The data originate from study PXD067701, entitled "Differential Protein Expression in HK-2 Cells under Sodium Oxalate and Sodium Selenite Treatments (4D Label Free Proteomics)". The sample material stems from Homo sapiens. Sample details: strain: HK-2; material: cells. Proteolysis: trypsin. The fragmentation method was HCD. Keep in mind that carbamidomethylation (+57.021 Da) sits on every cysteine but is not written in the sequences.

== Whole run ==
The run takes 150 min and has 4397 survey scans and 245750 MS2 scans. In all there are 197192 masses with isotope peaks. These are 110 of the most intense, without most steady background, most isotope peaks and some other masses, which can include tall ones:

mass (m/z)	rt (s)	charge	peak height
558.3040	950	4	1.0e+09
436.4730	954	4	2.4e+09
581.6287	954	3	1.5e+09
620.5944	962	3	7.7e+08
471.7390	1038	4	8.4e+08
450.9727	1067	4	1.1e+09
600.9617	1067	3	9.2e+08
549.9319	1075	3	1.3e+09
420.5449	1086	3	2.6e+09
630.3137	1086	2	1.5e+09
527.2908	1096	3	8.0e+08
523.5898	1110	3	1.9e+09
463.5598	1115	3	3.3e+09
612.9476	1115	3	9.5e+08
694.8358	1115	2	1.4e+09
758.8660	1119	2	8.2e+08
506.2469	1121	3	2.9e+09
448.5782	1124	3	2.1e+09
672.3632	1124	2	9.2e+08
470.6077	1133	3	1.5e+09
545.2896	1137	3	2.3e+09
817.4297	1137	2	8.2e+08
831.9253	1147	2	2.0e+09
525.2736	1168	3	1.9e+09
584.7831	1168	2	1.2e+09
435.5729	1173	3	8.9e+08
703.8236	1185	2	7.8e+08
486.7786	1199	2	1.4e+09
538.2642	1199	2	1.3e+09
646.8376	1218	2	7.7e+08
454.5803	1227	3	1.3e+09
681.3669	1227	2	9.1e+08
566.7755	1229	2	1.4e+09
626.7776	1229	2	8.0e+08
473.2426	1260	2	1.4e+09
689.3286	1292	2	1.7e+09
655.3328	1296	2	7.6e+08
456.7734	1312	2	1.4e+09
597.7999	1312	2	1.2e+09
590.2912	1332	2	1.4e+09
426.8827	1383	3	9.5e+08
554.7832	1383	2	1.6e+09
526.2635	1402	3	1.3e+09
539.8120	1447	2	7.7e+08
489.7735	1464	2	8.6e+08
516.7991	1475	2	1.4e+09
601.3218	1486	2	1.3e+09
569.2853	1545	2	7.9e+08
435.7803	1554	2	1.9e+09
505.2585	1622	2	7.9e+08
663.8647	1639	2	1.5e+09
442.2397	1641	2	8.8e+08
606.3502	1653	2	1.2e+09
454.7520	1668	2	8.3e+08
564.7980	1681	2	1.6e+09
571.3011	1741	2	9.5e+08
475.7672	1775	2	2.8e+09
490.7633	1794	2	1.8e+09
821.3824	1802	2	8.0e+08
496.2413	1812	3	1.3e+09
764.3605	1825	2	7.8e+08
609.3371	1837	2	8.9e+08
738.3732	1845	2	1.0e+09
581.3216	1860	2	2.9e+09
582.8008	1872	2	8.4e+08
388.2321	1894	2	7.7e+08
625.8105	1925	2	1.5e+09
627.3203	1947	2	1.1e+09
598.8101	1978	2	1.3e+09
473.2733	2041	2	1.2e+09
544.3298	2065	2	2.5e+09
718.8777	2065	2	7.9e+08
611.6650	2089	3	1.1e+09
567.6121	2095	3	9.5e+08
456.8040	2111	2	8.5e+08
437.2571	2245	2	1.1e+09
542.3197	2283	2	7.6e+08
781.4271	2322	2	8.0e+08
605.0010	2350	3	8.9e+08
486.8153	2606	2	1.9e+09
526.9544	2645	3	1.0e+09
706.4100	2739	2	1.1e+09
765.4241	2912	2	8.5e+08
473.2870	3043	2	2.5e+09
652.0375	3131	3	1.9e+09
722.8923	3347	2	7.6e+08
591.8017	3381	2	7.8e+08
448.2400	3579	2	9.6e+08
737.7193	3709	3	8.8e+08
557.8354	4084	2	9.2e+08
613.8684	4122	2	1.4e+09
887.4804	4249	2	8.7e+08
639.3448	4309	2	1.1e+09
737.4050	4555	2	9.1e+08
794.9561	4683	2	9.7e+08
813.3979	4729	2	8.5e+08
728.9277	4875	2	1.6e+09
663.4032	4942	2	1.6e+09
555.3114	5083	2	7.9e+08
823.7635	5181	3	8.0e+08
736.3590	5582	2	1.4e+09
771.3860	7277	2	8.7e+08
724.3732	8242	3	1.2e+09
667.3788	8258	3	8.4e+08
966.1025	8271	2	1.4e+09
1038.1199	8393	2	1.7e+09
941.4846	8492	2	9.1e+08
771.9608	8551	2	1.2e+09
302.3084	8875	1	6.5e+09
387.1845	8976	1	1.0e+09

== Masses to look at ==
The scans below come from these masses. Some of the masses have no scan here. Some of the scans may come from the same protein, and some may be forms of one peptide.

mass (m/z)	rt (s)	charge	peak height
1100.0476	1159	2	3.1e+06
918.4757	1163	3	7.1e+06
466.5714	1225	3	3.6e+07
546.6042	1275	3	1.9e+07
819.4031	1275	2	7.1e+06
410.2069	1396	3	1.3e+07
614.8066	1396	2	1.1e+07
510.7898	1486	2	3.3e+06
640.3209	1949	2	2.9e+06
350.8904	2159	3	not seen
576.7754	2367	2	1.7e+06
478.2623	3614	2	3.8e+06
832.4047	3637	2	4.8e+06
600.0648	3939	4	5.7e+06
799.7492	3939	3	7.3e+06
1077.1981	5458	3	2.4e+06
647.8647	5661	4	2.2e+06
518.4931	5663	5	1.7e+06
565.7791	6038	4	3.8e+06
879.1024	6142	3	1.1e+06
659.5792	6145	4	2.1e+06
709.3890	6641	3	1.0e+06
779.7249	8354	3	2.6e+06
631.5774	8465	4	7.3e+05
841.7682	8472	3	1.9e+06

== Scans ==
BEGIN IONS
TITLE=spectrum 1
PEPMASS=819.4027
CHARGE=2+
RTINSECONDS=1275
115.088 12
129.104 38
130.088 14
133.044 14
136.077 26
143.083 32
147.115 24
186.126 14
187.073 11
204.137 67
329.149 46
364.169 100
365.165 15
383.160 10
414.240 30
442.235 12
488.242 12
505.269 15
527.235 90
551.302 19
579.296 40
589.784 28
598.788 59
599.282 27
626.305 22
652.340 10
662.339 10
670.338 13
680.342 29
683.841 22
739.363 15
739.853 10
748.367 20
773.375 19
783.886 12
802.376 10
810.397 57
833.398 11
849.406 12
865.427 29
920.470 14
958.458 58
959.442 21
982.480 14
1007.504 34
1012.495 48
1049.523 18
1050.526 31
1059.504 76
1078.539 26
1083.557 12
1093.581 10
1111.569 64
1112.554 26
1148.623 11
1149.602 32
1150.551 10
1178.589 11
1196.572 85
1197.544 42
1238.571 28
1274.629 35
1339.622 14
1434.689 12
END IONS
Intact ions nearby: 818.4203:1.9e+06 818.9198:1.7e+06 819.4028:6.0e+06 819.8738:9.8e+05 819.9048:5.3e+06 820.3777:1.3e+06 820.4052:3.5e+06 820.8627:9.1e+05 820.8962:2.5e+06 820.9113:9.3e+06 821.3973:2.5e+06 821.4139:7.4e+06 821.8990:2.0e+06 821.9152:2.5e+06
Ions assigned:
m/z 147.115: y1+
m/z 204.137: y2+
m/z 364.169: y3+
m/z 527.235: y4+
m/z 626.305: y5+
m/z 773.375: y6+
m/z 958.458: y8+
m/z 1059.504: y9+
m/z 1196.572: y10+
m/z 598.788: y10++
m/z 683.841: y12++
m/z 748.367: y13++
m/z 783.886: y14++
m/z 143.083: b2+
m/z 329.149: b4+
m/z 442.235: b5+
m/z 579.296: b6+
m/z 680.342: b7+
m/z 865.427: b9+
m/z 1012.495: b10+
m/z 1111.569: b11+
m/z 1274.629: b12+
m/z 129.104: y1-H2O+
m/z 130.088: y1-NH3+
m/z 186.126: y2-H2O+
m/z 589.784: y10-H2O++
m/z 739.363: y13-H2O++
m/z 739.853: y13-NH3++
m/z 662.339: b7-H2O+
m/z 115.088: a2+
m/z 414.240: a5+
m/z 551.302: a6+
m/z 810.397: precursor-H2O++
m/z 187.073: internal EG
m/z 133.044: imm(C(cam))
m/z 136.077: imm(Y)
Ranking:
1. AAEGIHTGQFVYCGK: very strong, 99%
From: Large ribosomal subunit protein uL2 (RPL8, P62917)

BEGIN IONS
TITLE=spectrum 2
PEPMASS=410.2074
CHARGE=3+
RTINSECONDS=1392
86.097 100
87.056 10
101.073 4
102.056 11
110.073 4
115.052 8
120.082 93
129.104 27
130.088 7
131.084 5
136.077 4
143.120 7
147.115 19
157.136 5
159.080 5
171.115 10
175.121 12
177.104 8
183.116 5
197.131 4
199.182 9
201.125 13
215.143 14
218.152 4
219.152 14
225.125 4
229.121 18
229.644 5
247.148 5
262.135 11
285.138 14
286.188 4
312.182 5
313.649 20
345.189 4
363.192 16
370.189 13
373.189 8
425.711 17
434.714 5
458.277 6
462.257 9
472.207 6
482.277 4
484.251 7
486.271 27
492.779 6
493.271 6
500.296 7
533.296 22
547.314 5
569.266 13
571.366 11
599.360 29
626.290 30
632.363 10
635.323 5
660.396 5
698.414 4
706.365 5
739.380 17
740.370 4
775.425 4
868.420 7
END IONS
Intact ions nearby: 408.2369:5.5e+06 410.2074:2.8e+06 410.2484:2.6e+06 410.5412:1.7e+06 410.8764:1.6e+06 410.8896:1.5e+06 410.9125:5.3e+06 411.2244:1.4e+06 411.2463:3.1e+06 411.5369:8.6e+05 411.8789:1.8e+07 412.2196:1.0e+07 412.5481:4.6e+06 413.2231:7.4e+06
Ions assigned:
m/z 175.121: y1+
m/z 312.182: y2+
m/z 569.266: y4+
m/z 285.138: y4++
m/z 626.290: y5+
m/z 313.649: y5++
m/z 739.380: y6+
m/z 370.189: y6++
m/z 868.420: y7+
m/z 434.714: y7++
m/z 484.251: y8++
m/z 115.052: b2+
m/z 425.711: y7-H2O++
m/z 87.056: a2+
m/z 143.120: internal LG-CO
m/z 171.115: internal LG
m/z 201.125: internal VE-CO
m/z 219.152: internal FV-CO
m/z 229.121: internal VE
m/z 247.148: internal FV
m/z 86.097: imm(L/I)
m/z 102.056: imm(E)
m/z 110.073: imm(H)
m/z 120.082: imm(F)
Ranking:
1. GGFVELGPCHR: very strong, 99%
From: N-acetylgalactosaminyltransferase 7 (GALNT7, Q86SF2)

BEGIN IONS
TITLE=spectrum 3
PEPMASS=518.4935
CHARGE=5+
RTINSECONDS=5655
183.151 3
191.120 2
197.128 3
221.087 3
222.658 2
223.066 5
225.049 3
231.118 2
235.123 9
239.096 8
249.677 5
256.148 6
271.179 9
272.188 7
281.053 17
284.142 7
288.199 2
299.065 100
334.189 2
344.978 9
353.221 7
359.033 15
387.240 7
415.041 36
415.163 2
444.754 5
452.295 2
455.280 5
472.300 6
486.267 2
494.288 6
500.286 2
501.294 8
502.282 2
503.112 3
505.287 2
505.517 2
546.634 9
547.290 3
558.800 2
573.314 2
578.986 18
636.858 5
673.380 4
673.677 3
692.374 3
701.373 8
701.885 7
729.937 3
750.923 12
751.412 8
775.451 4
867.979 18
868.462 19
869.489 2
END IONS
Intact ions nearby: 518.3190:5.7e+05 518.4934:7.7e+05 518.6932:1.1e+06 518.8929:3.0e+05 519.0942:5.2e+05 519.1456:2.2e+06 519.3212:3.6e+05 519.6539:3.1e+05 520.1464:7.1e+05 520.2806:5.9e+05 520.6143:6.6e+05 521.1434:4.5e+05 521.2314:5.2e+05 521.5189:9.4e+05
Ions assigned:
m/z 222.658: y3++
m/z 387.240: y6++
m/z 444.754: y7++
m/z 494.288: y8++
m/z 558.800: y9++
m/z 636.858: y11++
m/z 701.373: y12++
m/z 750.923: y13++
m/z 546.634: y14+++
m/z 867.979: y15++
m/z 578.986: y15+++
m/z 472.300: b4+
m/z 692.374: y12-H2O++
m/z 455.280: b4-NH3+
Ranking:
1. FKPVVPWPHVEGVEVDLESIRR: strong, 90%
From: N-acetylgalactosaminyltransferase 7 (GALNT7, Q86SF2)

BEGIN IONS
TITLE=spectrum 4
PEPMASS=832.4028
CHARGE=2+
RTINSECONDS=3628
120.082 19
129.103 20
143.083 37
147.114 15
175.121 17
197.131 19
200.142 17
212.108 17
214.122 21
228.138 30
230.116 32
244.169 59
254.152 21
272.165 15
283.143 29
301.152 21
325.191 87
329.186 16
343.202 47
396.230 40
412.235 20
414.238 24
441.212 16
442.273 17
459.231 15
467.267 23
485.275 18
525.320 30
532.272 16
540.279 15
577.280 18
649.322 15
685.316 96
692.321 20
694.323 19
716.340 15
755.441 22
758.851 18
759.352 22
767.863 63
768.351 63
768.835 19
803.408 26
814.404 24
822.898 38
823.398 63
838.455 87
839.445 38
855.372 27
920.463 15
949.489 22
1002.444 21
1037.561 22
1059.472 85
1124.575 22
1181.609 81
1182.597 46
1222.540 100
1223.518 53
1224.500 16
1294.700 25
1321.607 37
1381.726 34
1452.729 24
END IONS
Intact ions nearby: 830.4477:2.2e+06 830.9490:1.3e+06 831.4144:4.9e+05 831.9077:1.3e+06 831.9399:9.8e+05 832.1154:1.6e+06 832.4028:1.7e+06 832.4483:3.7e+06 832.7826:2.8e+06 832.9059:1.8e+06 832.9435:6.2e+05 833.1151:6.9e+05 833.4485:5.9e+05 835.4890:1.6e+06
Ions assigned:
m/z 175.121: y1+
m/z 577.280: y4+
m/z 692.321: y5+
m/z 855.372: y6+
m/z 1002.444: y7+
m/z 1059.472: y8+
m/z 1222.540: y9+
m/z 1321.607: y10+
m/z 343.202: b3+
m/z 442.273: b4+
m/z 716.340: y11-H2O++
m/z 197.131: b2-H2O+
m/z 325.191: b3-H2O+
m/z 823.398: precursor-H2O++
m/z 329.186: internal TQV
m/z 120.082: imm(F)
Ranking:
1. ITQVYGFYDECLR: very strong, 99%
From: Serine/threonine-protein phosphatase 2A catalytic subunit alpha isoform (PPP2CA, P67775) (or a close relative)

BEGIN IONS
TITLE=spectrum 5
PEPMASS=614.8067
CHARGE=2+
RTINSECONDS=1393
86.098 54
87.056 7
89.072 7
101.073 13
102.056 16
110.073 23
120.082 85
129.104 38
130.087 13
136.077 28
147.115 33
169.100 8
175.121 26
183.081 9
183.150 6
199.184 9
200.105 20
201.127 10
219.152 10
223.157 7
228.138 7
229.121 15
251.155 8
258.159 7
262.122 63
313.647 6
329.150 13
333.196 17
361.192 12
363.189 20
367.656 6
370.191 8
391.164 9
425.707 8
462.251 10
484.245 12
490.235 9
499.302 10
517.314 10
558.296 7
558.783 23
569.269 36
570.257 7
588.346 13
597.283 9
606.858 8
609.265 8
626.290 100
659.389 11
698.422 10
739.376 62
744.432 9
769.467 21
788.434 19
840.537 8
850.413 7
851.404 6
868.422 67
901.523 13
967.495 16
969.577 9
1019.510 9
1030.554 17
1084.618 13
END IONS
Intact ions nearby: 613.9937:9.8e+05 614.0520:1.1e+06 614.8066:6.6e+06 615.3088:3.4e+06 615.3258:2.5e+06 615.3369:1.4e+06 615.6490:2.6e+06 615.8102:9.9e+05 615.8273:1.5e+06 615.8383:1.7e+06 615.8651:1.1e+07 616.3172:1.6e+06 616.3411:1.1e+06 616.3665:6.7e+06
The same neutral mass as scan 2, in a different charge state and at about the same time. The peaks in common include scan 2's y1+, y4+, y5+, y5++, y6+, y6++, y7+ and y8++.
Ions assigned:
m/z 175.121: y1+
m/z 569.269: y4+
m/z 626.290: y5+
m/z 313.647: y5++
m/z 739.376: y6+
m/z 370.191: y6++
m/z 868.422: y7+
m/z 967.495: y8+
m/z 484.245: y8++
m/z 262.122: b3+
m/z 361.192: b4+
m/z 490.235: b5+
m/z 609.265: y5-NH3+
m/z 850.413: y7-H2O+
m/z 851.404: y7-NH3+
m/z 425.707: y7-H2O++
m/z 87.056: a2+
m/z 333.196: a4+
m/z 201.127: internal VE-CO
m/z 229.121: internal VE
m/z 86.098: imm(L/I)
m/z 102.056: imm(E)
m/z 110.073: imm(H)
m/z 120.082: imm(F)
Ranking:
1. GGFVELGPCHR: very strong, 99%
From: N-acetylgalactosaminyltransferase 7 (GALNT7, Q86SF2)

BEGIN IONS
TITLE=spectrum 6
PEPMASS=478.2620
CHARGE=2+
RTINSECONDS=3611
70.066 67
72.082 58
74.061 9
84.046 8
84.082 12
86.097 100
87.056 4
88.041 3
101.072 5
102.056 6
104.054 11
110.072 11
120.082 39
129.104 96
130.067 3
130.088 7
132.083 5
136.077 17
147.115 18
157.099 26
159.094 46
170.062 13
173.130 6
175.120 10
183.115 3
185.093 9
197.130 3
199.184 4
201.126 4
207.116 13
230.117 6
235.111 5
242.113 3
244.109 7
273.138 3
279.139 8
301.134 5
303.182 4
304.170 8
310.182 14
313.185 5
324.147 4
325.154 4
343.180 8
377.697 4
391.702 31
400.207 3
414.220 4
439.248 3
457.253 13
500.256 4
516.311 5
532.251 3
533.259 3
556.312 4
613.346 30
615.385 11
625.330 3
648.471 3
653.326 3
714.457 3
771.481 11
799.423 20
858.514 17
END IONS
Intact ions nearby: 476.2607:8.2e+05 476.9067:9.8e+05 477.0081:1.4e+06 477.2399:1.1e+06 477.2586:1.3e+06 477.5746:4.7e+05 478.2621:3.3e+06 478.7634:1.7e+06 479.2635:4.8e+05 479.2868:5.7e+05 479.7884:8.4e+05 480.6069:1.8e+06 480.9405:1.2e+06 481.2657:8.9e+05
Ions assigned:
m/z 147.115: y1+
m/z 310.182: y2+
m/z 457.253: y3+
m/z 556.312: y4+
m/z 613.346: y5+
m/z 799.423: y6+
m/z 400.207: y6++
m/z 157.099: b2+
m/z 343.180: b3+
m/z 130.088: y1-NH3+
m/z 391.702: y6-NH3++
m/z 129.104: a2+
m/z 244.109: internal WG
m/z 304.170: internal GVF
m/z 72.082: imm(V)
m/z 84.082: imm(K-NH3)
m/z 120.082: imm(F)
m/z 136.077: imm(Y)
m/z 159.094: imm(W)
Ranking:
1. GVWGVFYK: very strong, 99%
From: Protein kish-B (TMEM167B, Q9NRX6)

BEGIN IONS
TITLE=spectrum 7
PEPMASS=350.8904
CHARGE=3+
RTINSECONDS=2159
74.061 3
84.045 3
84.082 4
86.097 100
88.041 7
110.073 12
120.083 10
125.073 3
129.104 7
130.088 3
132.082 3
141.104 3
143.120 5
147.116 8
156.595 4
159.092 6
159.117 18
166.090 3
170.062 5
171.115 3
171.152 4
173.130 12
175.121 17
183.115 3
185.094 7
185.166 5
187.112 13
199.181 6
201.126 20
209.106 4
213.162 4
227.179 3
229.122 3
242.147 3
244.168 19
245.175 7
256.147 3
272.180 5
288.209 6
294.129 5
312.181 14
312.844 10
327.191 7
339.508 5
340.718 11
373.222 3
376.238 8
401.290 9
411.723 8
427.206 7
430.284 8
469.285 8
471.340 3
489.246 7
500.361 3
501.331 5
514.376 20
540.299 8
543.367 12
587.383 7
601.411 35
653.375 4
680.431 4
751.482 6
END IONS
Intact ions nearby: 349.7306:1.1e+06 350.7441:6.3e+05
Ions assigned:
m/z 175.121: y1+
m/z 430.284: y4+
m/z 543.367: y5+
m/z 680.431: y6+
m/z 340.718: y6++
m/z 376.238: y7++
m/z 469.285: y9++
m/z 201.126: b2+
m/z 183.115: b2-H2O+
m/z 173.130: a2+
m/z 86.097: imm(L/I)
m/z 110.073: imm(H)
Ranking:
1. ISVAHLLAAR: very strong, 99%
From: Protein FAM98A (FAM98A, Q8NCA5)

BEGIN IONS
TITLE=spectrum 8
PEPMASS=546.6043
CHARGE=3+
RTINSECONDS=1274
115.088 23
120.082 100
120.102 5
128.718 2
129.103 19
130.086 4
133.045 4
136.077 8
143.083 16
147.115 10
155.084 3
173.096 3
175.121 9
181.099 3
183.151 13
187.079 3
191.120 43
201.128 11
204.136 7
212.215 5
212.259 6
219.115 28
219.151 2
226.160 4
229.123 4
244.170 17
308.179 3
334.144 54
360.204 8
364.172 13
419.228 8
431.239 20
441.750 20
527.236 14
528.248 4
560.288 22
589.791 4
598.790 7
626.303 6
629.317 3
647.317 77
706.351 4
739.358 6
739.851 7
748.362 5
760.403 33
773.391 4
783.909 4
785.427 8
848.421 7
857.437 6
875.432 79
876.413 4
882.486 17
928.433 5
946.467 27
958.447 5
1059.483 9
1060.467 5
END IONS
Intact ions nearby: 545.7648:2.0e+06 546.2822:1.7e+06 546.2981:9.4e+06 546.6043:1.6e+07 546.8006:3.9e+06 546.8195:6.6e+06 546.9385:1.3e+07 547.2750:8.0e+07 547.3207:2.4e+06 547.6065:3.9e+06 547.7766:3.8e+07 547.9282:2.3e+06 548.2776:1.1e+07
Same neutral mass as scan 1, in a different charge state and at about the same time. Shared peaks include that scan's y2+, y3+, y4+, y5+, y8+, y9+, y10++ and y13++.
Ions assigned:
m/z 147.115: y1+
m/z 204.136: y2+
m/z 364.172: y3+
m/z 527.236: y4+
m/z 626.303: y5+
m/z 958.447: y8+
m/z 1059.483: y9+
m/z 598.790: y10++
m/z 748.362: y13++
m/z 143.083: b2+
m/z 129.103: y1-H2O+
m/z 130.086: y1-NH3+
m/z 589.791: y10-H2O++
m/z 739.358: y13-H2O++
m/z 739.851: y13-NH3++
m/z 629.317: b12-NH3++
m/z 115.088: a2+
m/z 120.082: imm(F)
m/z 133.045: imm(C(cam))
m/z 136.077: imm(Y)
Ranking:
1. AAEGIHTGQFVYCGK: strong, 95%
From: Large ribosomal subunit protein uL2 (RPL8, P62917)

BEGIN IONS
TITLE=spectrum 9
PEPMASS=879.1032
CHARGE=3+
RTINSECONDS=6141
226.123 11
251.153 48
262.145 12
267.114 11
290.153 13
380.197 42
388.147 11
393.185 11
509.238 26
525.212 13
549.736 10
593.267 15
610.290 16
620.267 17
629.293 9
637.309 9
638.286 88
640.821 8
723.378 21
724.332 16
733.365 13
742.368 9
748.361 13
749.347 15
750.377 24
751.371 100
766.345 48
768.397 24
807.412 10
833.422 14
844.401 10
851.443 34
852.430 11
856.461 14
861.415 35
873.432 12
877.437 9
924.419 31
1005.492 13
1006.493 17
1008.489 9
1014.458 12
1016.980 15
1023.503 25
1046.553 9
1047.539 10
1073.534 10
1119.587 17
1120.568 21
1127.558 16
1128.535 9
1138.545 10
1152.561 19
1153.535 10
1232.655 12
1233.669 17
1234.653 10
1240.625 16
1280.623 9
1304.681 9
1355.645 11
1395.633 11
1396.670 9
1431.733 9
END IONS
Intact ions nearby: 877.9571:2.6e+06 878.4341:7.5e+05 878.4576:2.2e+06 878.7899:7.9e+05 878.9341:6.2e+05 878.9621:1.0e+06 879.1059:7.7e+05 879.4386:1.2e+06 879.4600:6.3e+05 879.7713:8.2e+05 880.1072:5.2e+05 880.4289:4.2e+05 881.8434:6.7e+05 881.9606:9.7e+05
Ions assigned:
m/z 262.145: y2+
m/z 393.185: y3+
m/z 593.267: y5+
m/z 924.419: y8+
m/z 1023.503: y9+
m/z 1152.561: y10+
m/z 1280.623: y11+
m/z 640.821: y11++
m/z 1395.633: y12+
m/z 1016.980: y17++
m/z 1073.534: y18++
m/z 290.153: b3+
m/z 1014.458: b9+
m/z 1127.558: b10+
m/z 1240.625: b11+
m/z 1355.645: b12+
m/z 742.368: b13++
m/z 1005.492: y9-H2O+
m/z 1008.489: y17-NH3++
m/z 733.365: b13-H2O++
m/z 873.432: precursor-NH3+++
m/z 380.197: internal ELH
Ranking:
1. AAFAELHNCIIDKEVSLMAEMDK: very strong, 99%
From: SPATS2-like protein (SPATS2L, Q9NUQ6)

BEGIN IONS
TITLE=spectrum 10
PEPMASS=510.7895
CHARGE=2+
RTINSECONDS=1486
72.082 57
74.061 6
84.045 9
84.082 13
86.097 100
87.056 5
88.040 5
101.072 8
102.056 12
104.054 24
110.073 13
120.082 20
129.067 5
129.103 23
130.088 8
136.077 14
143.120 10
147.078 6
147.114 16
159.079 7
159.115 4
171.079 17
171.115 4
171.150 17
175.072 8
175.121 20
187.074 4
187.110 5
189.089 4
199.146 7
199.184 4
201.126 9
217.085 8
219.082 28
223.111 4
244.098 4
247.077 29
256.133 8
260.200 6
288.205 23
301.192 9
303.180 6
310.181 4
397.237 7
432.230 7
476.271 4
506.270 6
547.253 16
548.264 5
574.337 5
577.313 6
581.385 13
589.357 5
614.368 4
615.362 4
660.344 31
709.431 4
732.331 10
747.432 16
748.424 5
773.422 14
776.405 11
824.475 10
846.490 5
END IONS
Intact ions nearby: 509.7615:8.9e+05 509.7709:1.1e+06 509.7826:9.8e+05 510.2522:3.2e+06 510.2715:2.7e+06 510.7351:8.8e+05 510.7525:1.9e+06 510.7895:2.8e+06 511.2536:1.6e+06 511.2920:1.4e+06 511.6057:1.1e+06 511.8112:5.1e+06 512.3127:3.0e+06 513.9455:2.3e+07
Ions assigned:
m/z 147.114: y1+
m/z 260.200: y2+
m/z 476.271: y4+
m/z 589.357: y5+
m/z 747.432: y7+
m/z 846.490: y8+
m/z 175.072: b2+
m/z 129.103: y1-H2O+
m/z 130.088: y1-NH3+
m/z 256.133: b3-H2O+
m/z 147.078: a2+
m/z 72.082: imm(V)
m/z 74.061: imm(T)
m/z 84.082: imm(K-NH3)
m/z 86.097: imm(L/I)
m/z 88.040: imm(D)
Ranking:
1. SSVSAITDIK: strong, 85%
From: Armadillo repeat-containing protein 8 (ARMC8, Q8IUR7)

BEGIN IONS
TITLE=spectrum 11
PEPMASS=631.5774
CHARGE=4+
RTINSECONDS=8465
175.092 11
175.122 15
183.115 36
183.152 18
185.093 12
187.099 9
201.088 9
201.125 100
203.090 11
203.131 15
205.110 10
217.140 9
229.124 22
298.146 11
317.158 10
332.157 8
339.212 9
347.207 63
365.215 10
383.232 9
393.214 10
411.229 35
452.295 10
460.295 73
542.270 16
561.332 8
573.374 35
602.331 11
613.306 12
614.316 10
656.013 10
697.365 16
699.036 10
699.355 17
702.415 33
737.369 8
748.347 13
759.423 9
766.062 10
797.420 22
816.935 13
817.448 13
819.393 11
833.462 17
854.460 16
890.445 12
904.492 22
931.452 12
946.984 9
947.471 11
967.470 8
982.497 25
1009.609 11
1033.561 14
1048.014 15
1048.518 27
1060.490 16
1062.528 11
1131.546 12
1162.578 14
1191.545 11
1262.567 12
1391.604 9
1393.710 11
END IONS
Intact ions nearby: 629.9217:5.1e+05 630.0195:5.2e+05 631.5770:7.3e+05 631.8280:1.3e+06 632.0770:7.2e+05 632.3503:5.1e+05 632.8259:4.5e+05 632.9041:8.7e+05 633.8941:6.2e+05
Ions assigned:
m/z 175.122: y1+
m/z 347.207: y3+
m/z 460.295: y4+
m/z 573.374: y5+
m/z 702.415: y6+
m/z 833.462: y7+
m/z 904.492: y8+
m/z 1162.578: y10+
m/z 759.423: y13++
m/z 816.935: y14++
m/z 946.984: y16++
m/z 982.497: y17++
m/z 1048.014: y18++
m/z 411.229: b4-H2O+
m/z 542.270: b5-H2O+
m/z 613.306: b6-H2O+
m/z 201.125: a2+
m/z 201.088: internal AE
m/z 1048.518: y18++ 13C
Ranking:
1. EVSLMAEMDKVKEEAMEILTAR: very strong, 99%
From: SPATS2-like protein (SPATS2L, Q9NUQ6)

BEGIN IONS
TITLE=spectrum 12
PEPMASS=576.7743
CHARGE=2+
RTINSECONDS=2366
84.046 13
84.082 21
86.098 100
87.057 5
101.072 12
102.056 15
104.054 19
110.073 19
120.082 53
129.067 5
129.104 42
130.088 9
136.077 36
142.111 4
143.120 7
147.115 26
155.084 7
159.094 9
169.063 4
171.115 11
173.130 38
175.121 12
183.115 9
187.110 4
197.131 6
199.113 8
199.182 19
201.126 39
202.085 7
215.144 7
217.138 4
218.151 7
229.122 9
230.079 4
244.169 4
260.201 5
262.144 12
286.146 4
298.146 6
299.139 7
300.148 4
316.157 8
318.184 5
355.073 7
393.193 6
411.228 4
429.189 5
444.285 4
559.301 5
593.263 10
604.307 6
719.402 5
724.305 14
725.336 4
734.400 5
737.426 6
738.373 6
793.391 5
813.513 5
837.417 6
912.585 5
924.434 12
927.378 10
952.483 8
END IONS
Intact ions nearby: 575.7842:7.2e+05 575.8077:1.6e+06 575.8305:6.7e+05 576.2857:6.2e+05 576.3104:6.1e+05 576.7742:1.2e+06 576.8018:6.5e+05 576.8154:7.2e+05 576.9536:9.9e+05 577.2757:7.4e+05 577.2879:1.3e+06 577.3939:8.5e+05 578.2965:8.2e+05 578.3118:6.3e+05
Compared with scan 9, the neutral mass is about 1482.75 Da lighter. Shared peaks include that scan's y2+, y3+, y5+ and y8+.
Ions assigned:
m/z 147.115: y1+
m/z 262.144: y2+
m/z 393.193: y3+
m/z 593.263: y5+
m/z 724.305: y6+
m/z 924.434: y8+
m/z 229.122: b2+
m/z 316.157: b3+
m/z 129.104: y1-H2O+
m/z 130.088: y1-NH3+
m/z 298.146: b3-H2O+
m/z 411.228: b4-H2O+
m/z 102.056: a1+
m/z 201.126: a2+
m/z 84.046: imm(E-H2O)
m/z 84.082: imm(K-NH3)
m/z 86.098: imm(L/I)
m/z 104.054: imm(M)
Ranking:
1. EVSLMAEMDK: very strong, 98%
From: SPATS2-like protein (SPATS2L, Q9NUQ6)

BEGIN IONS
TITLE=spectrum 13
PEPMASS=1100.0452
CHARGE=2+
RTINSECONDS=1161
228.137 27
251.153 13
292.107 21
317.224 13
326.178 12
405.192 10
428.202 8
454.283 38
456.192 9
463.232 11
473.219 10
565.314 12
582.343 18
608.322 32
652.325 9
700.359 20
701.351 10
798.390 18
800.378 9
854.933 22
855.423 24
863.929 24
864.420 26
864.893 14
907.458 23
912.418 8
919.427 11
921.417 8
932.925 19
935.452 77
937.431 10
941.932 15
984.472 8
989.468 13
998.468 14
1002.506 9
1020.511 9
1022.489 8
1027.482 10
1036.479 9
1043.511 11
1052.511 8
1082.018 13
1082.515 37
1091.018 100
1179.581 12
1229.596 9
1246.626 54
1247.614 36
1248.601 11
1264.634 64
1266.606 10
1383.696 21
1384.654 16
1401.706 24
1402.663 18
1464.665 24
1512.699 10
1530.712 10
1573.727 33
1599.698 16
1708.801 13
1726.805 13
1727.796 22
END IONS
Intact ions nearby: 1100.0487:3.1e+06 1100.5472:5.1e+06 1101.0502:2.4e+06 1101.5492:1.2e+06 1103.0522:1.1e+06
Ions assigned:
m/z 317.224: y3+
m/z 454.283: y4+
m/z 582.343: y5+
m/z 1020.511: y10+
m/z 1264.634: y12+
m/z 1401.706: y13+
m/z 701.351: y13++
m/z 863.929: y16++
m/z 228.137: b3+
m/z 473.219: b5+
m/z 798.390: b8+
m/z 935.452: b9+
m/z 1179.581: b11+
m/z 1464.665: b15+
m/z 941.932: b18++
m/z 998.468: b19++
m/z 565.314: y5-NH3+
m/z 1247.614: y12-NH3+
m/z 1384.654: y13-NH3+
m/z 854.933: y16-H2O++
m/z 855.423: y16-NH3++
m/z 456.192: b5-NH3+
m/z 652.325: b7-NH3+
m/z 800.378: b16-H2O++
m/z 1727.796: b17-H2O+
m/z 864.893: b17-NH3++
m/z 932.925: b18-H2O++
m/z 989.468: b19-H2O++
m/z 907.458: a9+
m/z 251.153: internal HI
m/z 326.178: internal PVE
m/z 463.232: internal PVEH
Ranking:
1. GVAMNPVEHPFGGGNH[+15.9949]QHIGK: weak, 55%
From: Large ribosomal subunit protein uL2 (RPL8, P62917), if the peptide is right

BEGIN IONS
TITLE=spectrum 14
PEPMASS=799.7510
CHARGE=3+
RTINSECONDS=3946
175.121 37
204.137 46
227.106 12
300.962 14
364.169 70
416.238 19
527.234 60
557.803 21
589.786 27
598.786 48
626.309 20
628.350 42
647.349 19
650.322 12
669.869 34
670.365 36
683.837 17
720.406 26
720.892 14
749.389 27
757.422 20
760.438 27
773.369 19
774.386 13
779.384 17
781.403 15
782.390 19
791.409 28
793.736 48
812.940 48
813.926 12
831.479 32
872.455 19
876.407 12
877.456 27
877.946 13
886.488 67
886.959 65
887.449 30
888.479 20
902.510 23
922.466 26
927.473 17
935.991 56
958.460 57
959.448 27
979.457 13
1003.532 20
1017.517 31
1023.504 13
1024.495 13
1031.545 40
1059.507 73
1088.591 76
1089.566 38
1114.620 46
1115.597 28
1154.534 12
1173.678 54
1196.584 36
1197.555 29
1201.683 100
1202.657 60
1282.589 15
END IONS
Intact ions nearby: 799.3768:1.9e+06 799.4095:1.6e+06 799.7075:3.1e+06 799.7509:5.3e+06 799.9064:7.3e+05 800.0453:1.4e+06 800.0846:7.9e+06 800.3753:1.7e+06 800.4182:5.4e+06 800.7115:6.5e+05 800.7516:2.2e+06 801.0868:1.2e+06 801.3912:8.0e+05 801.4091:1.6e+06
Against scan 8, the neutral mass is about 759.44 Da heavier. Recurring here: that scan's y2+, y3+, y4+, y5+, y8+ and y10++. Moved by the same mass: that scan's b2+ to 902.510 (b8+ here).
Ions assigned:
m/z 204.137: y2+
m/z 364.169: y3+
m/z 527.234: y4+
m/z 626.309: y5+
m/z 773.369: y6+
m/z 958.460: y8+
m/z 1059.507: y9+
m/z 1196.584: y10+
m/z 598.786: y10++
m/z 683.837: y12++
m/z 647.349: b5+
m/z 760.438: b6+
m/z 831.479: b7+
m/z 416.238: b7++
m/z 902.510: b8+
m/z 1031.545: b9+
m/z 1088.591: b10+
m/z 1201.683: b11+
m/z 669.869: b12++
m/z 812.940: b15++
m/z 935.991: b17++
m/z 1017.517: b18++
m/z 589.786: y10-H2O++
m/z 877.456: b16-H2O++
m/z 877.946: b16-NH3++
m/z 927.473: b17-NH3++
m/z 1173.678: a11+
m/z 793.736: precursor-H2O+++
m/z 670.365: b12++ 13C
Ranking:
1. RTELFIAAEGIHTGQFVYCGK: very strong, 99%
From: Large ribosomal subunit protein uL2 (RPL8, P62917)

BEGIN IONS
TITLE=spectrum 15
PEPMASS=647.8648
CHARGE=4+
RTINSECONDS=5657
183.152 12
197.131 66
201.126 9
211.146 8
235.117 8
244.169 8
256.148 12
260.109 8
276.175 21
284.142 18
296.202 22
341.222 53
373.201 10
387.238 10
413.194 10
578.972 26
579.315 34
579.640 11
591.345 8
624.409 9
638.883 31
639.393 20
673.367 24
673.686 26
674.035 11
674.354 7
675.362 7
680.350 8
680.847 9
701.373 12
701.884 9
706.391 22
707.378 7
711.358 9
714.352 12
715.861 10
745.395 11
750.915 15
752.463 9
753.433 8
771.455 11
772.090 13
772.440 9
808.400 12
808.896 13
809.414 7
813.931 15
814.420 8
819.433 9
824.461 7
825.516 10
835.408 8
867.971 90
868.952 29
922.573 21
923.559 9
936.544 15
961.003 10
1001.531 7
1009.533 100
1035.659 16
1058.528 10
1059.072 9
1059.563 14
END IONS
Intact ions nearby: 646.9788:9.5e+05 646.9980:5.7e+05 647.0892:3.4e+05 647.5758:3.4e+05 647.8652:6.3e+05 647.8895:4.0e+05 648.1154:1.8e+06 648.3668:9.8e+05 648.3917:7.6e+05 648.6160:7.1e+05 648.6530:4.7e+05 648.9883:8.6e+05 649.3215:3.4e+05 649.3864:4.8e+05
Same neutral mass as scan 3, in a different charge state and at about the same time. Recurring here: scan 3's y6++, y12++, y13++, y15++ and y15+++.
Ions assigned:
m/z 387.238: y6++
m/z 701.373: y12++
m/z 750.915: y13++
m/z 819.433: y14++
m/z 867.971: y15++
m/z 578.972: y15+++
m/z 961.003: y16++
m/z 1009.533: y17++
m/z 673.367: y17+++
m/z 1059.072: y18++
m/z 706.391: y18+++
m/z 276.175: b2+
Ranking:
1. FKPVVPWPHVEGVEVDLESIRR: strong, 90%
From: N-acetylgalactosaminyltransferase 7 (GALNT7, Q86SF2)

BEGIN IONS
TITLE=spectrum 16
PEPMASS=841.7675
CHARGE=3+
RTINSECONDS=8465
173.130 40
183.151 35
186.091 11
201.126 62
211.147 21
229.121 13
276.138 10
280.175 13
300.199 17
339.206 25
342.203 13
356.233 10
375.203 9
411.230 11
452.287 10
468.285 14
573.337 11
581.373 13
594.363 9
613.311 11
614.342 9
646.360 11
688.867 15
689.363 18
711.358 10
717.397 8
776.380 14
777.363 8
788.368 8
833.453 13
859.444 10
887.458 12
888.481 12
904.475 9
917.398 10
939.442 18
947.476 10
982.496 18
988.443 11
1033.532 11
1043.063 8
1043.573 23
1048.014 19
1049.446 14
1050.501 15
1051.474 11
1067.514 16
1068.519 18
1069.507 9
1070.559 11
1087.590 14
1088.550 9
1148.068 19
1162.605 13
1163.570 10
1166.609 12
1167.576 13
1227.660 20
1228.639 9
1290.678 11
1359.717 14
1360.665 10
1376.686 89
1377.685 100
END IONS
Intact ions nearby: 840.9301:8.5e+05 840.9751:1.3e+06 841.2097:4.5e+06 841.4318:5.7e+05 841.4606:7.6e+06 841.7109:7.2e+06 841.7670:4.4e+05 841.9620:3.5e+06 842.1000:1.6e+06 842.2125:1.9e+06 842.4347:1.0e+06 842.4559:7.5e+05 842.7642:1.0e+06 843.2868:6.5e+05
Same neutral mass as scan 11, at another charge and at about the same time. Shared peaks include that scan's y7+, y8+, y17++ and y18++.
Ions assigned:
m/z 833.453: y7+
m/z 904.475: y8+
m/z 1033.532: y9+
m/z 1290.678: y11+
m/z 982.496: y17++
m/z 1048.014: y18++
m/z 1148.068: y20++
m/z 229.121: b2+
m/z 887.458: y8-NH3+
m/z 411.230: b4-H2O+
m/z 613.311: b6-H2O+
m/z 201.126: a2+
Ranking:
1. EVSLMAEMDKVKEEAMEILTAR: strong, 90%
From: SPATS2-like protein (SPATS2L, Q9NUQ6)

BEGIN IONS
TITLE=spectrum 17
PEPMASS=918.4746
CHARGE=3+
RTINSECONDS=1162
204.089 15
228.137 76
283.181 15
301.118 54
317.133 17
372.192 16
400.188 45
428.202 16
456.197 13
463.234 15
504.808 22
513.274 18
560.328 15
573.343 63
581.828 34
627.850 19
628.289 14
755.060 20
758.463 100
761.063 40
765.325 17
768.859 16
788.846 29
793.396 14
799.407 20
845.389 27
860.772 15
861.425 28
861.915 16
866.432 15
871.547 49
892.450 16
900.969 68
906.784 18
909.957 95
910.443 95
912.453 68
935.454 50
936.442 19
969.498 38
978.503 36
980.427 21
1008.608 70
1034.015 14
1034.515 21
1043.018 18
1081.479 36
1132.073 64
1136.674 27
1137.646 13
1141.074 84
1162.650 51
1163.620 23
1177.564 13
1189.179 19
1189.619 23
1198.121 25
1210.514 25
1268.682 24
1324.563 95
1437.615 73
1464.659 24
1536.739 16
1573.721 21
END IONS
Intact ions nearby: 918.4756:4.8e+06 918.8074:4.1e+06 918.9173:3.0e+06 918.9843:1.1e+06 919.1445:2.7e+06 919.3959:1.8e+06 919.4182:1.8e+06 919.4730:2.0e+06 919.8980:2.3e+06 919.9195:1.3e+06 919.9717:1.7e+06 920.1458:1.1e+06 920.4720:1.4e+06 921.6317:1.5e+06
Ions assigned:
m/z 573.343: y5+
m/z 758.463: y7+
m/z 871.547: y8+
m/z 1008.608: y9+
m/z 504.808: y9++
m/z 1136.674: y10+
m/z 978.503: y18++
m/z 1198.121: y22++
m/z 228.137: b3+
m/z 935.454: b9+
m/z 560.328: y10-NH3++
m/z 900.969: y17-H2O++
m/z 969.498: y18-H2O++
m/z 1034.515: y19-NH3++
m/z 1189.619: y22-NH3++
m/z 456.197: b5-NH3+
m/z 1177.564: b11-H2O+
m/z 283.181: internal GKP
m/z 317.133: internal AMN
m/z 463.234: internal PVEH
Ranking:
1. GVAMNPVEHP[+15.9949]FGGGNHQHIGKPSTIR: very weak, 30%
2. GVAMNPVEHPFGGGNH[+15.9949]QHIGKPSTIR: very weak, 5%
From: Large ribosomal subunit protein uL2 (RPL8, P62917), if the peptide is right

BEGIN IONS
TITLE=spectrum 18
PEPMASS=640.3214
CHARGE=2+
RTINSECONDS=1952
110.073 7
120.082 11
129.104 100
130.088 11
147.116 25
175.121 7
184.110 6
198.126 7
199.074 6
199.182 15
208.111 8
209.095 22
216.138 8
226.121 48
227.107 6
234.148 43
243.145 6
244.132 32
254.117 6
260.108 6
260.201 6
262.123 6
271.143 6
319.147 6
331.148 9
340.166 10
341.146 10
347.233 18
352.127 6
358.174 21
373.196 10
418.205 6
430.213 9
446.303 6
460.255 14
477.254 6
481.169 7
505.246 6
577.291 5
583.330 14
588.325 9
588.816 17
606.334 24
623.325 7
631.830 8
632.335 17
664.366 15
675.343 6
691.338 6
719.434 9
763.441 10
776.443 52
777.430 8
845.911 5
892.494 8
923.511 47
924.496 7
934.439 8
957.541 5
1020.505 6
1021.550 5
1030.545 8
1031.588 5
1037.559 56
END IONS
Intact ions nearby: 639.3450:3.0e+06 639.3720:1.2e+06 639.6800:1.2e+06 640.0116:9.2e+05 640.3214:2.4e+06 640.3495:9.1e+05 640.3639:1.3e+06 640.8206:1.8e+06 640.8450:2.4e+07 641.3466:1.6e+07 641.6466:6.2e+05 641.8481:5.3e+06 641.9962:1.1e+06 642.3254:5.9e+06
Ions assigned:
m/z 147.116: y1+
m/z 260.201: y2+
m/z 664.366: y5+
m/z 763.441: y6+
m/z 892.494: y7+
m/z 129.104: y1-H2O+
m/z 130.088: y1-NH3+
m/z 120.082: imm(F)
Ranking:
1. EGGGSEVFQELK: strong, 85%
From: Protein FAM98A (FAM98A, Q8NCA5)

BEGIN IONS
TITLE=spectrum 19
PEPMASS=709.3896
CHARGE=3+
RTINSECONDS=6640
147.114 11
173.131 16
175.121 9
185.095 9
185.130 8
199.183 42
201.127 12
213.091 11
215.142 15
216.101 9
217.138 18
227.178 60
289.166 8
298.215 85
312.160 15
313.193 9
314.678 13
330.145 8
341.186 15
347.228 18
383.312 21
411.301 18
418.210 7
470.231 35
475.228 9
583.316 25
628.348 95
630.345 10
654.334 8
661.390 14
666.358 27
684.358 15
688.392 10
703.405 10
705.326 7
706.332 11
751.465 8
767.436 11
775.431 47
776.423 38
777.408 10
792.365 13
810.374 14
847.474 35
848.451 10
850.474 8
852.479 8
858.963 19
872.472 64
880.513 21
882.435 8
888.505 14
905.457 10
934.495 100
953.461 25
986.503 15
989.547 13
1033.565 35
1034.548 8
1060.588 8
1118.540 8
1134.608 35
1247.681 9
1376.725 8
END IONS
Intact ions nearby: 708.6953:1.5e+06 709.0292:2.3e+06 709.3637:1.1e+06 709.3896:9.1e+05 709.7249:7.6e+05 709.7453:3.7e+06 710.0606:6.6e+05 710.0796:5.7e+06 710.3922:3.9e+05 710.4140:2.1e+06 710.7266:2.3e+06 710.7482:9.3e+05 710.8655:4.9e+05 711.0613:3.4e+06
Ions assigned:
m/z 175.121: y1+
m/z 688.392: y6+
m/z 775.431: y7+
m/z 888.505: y8+
m/z 989.547: y9+
m/z 1060.588: y10+
m/z 201.127: b2+
m/z 953.461: b9+
m/z 882.435: b17-H2O++
m/z 173.131: a2+
Ranking:
1. VTHVSDWGALATISTLEAVR: moderate, 80%
From: Protein CREG1 (CREG1, O75629), if the peptide is right

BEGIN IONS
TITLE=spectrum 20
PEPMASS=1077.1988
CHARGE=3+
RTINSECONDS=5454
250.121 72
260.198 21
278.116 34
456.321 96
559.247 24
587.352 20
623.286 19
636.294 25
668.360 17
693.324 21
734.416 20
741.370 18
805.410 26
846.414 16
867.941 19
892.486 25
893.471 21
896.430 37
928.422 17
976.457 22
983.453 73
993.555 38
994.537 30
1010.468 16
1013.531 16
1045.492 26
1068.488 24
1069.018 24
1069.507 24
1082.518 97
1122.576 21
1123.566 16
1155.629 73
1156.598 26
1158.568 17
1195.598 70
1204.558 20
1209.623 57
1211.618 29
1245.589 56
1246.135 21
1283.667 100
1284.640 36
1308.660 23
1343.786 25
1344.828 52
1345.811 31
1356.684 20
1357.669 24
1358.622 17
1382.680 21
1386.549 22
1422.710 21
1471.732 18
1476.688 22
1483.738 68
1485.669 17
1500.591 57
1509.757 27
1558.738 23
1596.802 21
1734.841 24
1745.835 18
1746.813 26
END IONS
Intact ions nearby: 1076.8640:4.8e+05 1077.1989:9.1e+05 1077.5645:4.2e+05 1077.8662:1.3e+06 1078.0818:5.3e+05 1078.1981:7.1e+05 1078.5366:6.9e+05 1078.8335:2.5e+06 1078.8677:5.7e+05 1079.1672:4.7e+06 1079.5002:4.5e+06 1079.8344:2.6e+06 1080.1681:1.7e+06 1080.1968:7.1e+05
Ions assigned:
m/z 260.198: y2+
m/z 456.321: y4+
m/z 587.352: y5+
m/z 734.416: y6+
m/z 892.486: y8+
m/z 993.555: y9+
m/z 1122.576: y10+
m/z 1209.623: y11+
m/z 1356.684: y12+
m/z 1745.835: y16+
m/z 278.116: b2+
m/z 1010.468: b18++
m/z 1158.568: y21-NH3++
m/z 928.422: b17-NH3++
m/z 1476.688: b27-NH3++
m/z 250.121: a2+
Ranking:
1. NYSEGLTMHTHIVSTSNFSETSAFMPVLK via the M+1 peak: strong, 85%
From: Protein transport protein Sec31A (SEC31A, O94979)

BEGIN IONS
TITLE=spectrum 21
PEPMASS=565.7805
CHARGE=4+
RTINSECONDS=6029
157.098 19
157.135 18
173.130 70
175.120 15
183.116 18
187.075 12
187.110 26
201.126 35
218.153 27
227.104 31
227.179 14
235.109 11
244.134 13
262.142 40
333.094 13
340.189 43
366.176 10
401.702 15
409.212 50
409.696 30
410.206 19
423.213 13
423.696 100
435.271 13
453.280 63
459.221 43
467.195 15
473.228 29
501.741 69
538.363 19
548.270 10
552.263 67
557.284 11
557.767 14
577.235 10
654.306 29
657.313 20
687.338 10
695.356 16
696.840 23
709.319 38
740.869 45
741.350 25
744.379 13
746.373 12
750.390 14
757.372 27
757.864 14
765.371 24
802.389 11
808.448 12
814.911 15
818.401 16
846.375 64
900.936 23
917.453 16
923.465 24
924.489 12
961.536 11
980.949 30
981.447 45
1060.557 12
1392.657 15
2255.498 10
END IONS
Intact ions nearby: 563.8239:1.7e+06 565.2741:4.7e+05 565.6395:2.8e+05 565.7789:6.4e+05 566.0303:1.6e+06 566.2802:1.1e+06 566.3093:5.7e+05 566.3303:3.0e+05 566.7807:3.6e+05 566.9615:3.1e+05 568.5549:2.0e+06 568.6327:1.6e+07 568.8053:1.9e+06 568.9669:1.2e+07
Ions assigned:
m/z 175.120: y1+
m/z 435.271: y3+
m/z 695.356: y5+
m/z 808.448: y6+
m/z 923.465: y7+
m/z 1392.657: y11+
m/z 696.840: y11++
m/z 765.371: y12++
m/z 814.911: y13++
m/z 900.936: y15++
m/z 980.949: y16++
m/z 654.306: y16+++
m/z 201.126: b2+
m/z 183.116: b2-H2O+
m/z 173.130: a2+
m/z 366.176: internal HDL
m/z 981.447: y16++ 13C
Ranking:
1. VTVCGDVHGQFHDLMELFR: very strong, 99%
From: Serine/threonine-protein phosphatase 2A catalytic subunit alpha isoform (PPP2CA, P67775) (or a close relative)

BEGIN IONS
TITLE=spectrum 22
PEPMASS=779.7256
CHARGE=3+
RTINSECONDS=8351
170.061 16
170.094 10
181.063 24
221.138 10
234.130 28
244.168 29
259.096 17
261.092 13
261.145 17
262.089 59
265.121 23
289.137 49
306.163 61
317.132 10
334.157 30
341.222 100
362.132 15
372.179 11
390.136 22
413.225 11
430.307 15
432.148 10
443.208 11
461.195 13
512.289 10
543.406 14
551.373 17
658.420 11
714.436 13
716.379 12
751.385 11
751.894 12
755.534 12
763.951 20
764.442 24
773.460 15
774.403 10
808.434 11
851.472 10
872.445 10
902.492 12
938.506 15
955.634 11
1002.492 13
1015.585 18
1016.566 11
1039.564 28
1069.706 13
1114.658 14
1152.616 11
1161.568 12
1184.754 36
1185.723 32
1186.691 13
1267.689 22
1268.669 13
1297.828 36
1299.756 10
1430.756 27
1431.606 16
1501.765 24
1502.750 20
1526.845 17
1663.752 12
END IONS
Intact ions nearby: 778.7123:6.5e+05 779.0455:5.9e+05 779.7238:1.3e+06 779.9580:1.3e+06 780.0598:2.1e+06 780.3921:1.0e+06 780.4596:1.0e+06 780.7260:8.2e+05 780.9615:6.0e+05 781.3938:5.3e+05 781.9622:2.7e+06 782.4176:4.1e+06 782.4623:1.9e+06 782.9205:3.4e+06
Ions assigned:
m/z 244.168: y2+
m/z 341.222: y3+
m/z 851.472: y7+
m/z 938.506: y8+
m/z 1039.564: y9+
m/z 1267.689: y11+
m/z 1430.756: y12+
m/z 1501.765: y13+
m/z 751.385: y13++
m/z 872.445: y15++
m/z 1002.492: y17++
m/z 334.157: b2+
m/z 306.163: a2+
m/z 372.179: internal EEI
m/z 390.136: internal MEE
Ranking:
1. WFMEEIAYDITSHYPLPPK: very strong, 99%
From: N-acetylgalactosaminyltransferase 7 (GALNT7, Q86SF2)

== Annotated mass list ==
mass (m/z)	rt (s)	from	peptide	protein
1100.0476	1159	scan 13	GVAMNPVEHPFGGGNH[+15.9949]QHIGK (uncertain)	RPL8, if the peptide is right
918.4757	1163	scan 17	GVAMNPVEHP[+15.9949]FGGGNHQHIGKPSTIR (only a guess)	RPL8, if the peptide is right
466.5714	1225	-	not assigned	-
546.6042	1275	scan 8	AAEGIHTGQFVYCGK	RPL8
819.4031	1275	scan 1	AAEGIHTGQFVYCGK	RPL8
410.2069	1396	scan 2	GGFVELGPCHR	GALNT7
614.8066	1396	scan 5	GGFVELGPCHR	GALNT7
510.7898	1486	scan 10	SSVSAITDIK	ARMC8
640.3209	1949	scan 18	EGGGSEVFQELK	FAM98A
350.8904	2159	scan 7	ISVAHLLAAR	FAM98A
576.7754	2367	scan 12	EVSLMAEMDK	SPATS2L
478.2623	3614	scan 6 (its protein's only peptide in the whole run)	GVWGVFYK	TMEM167B (rests on one peptide)
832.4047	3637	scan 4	ITQVYGFYDECLR	PPP2CA (or a close relative)
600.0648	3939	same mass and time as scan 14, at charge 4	RTELFIAAEGIHTGQFVYCGK	RPL8
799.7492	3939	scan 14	RTELFIAAEGIHTGQFVYCGK	RPL8
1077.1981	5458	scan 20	NYSEGLTMHTHIVSTSNFSETSAFMPVLK via the M+1 peak	SEC31A
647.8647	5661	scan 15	FKPVVPWPHVEGVEVDLESIRR	GALNT7
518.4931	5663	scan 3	FKPVVPWPHVEGVEVDLESIRR	GALNT7
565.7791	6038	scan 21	VTVCGDVHGQFHDLMELFR	PPP2CA (or a close relative)
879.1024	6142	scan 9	AAFAELHNCIIDKEVSLMAEMDK	SPATS2L
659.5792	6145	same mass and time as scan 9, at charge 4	AAFAELHNCIIDKEVSLMAEMDK	SPATS2L
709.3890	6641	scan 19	VTHVSDWGALATISTLEAVR (uncertain)	CREG1, if the peptide is right
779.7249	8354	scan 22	WFMEEIAYDITSHYPLPPK	GALNT7
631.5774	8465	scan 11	EVSLMAEMDKVKEEAMEILTAR	SPATS2L
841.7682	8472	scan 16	EVSLMAEMDKVKEEAMEILTAR	SPATS2L

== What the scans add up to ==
- Scans 1, 8 and 14: 2 peptides of Large ribosomal subunit protein uL2 (RPL8, P62917). These scans cover residues 72-92 of its 257 residues. Scans 13 and 17 may belong here too.
- Scans 2, 3, 5, 15 and 22: 3 peptides of N-acetylgalactosaminyltransferase 7 (GALNT7, Q86SF2). These scans cover residues 66-87, 512-530 and 554-564 of its 657 residues.
- Scans 4 and 21: 2 peptides of Serine/threonine-protein phosphatase 2A catalytic subunit alpha isoform (PPP2CA, P67775). These scans cover residues 52-70 and 123-135 of its 309 residues. Each could also come from a close relative.
- Scans 7 and 18: 2 peptides of Protein FAM98A (FAM98A, Q8NCA5). These scans cover residues 136-147 and 263-272 of its 518 residues.
- Scans 9, 11, 12 and 16: 3 peptides of SPATS2-like protein (SPATS2L, Q9NUQ6). These scans cover residues 255-289 of its 558 residues.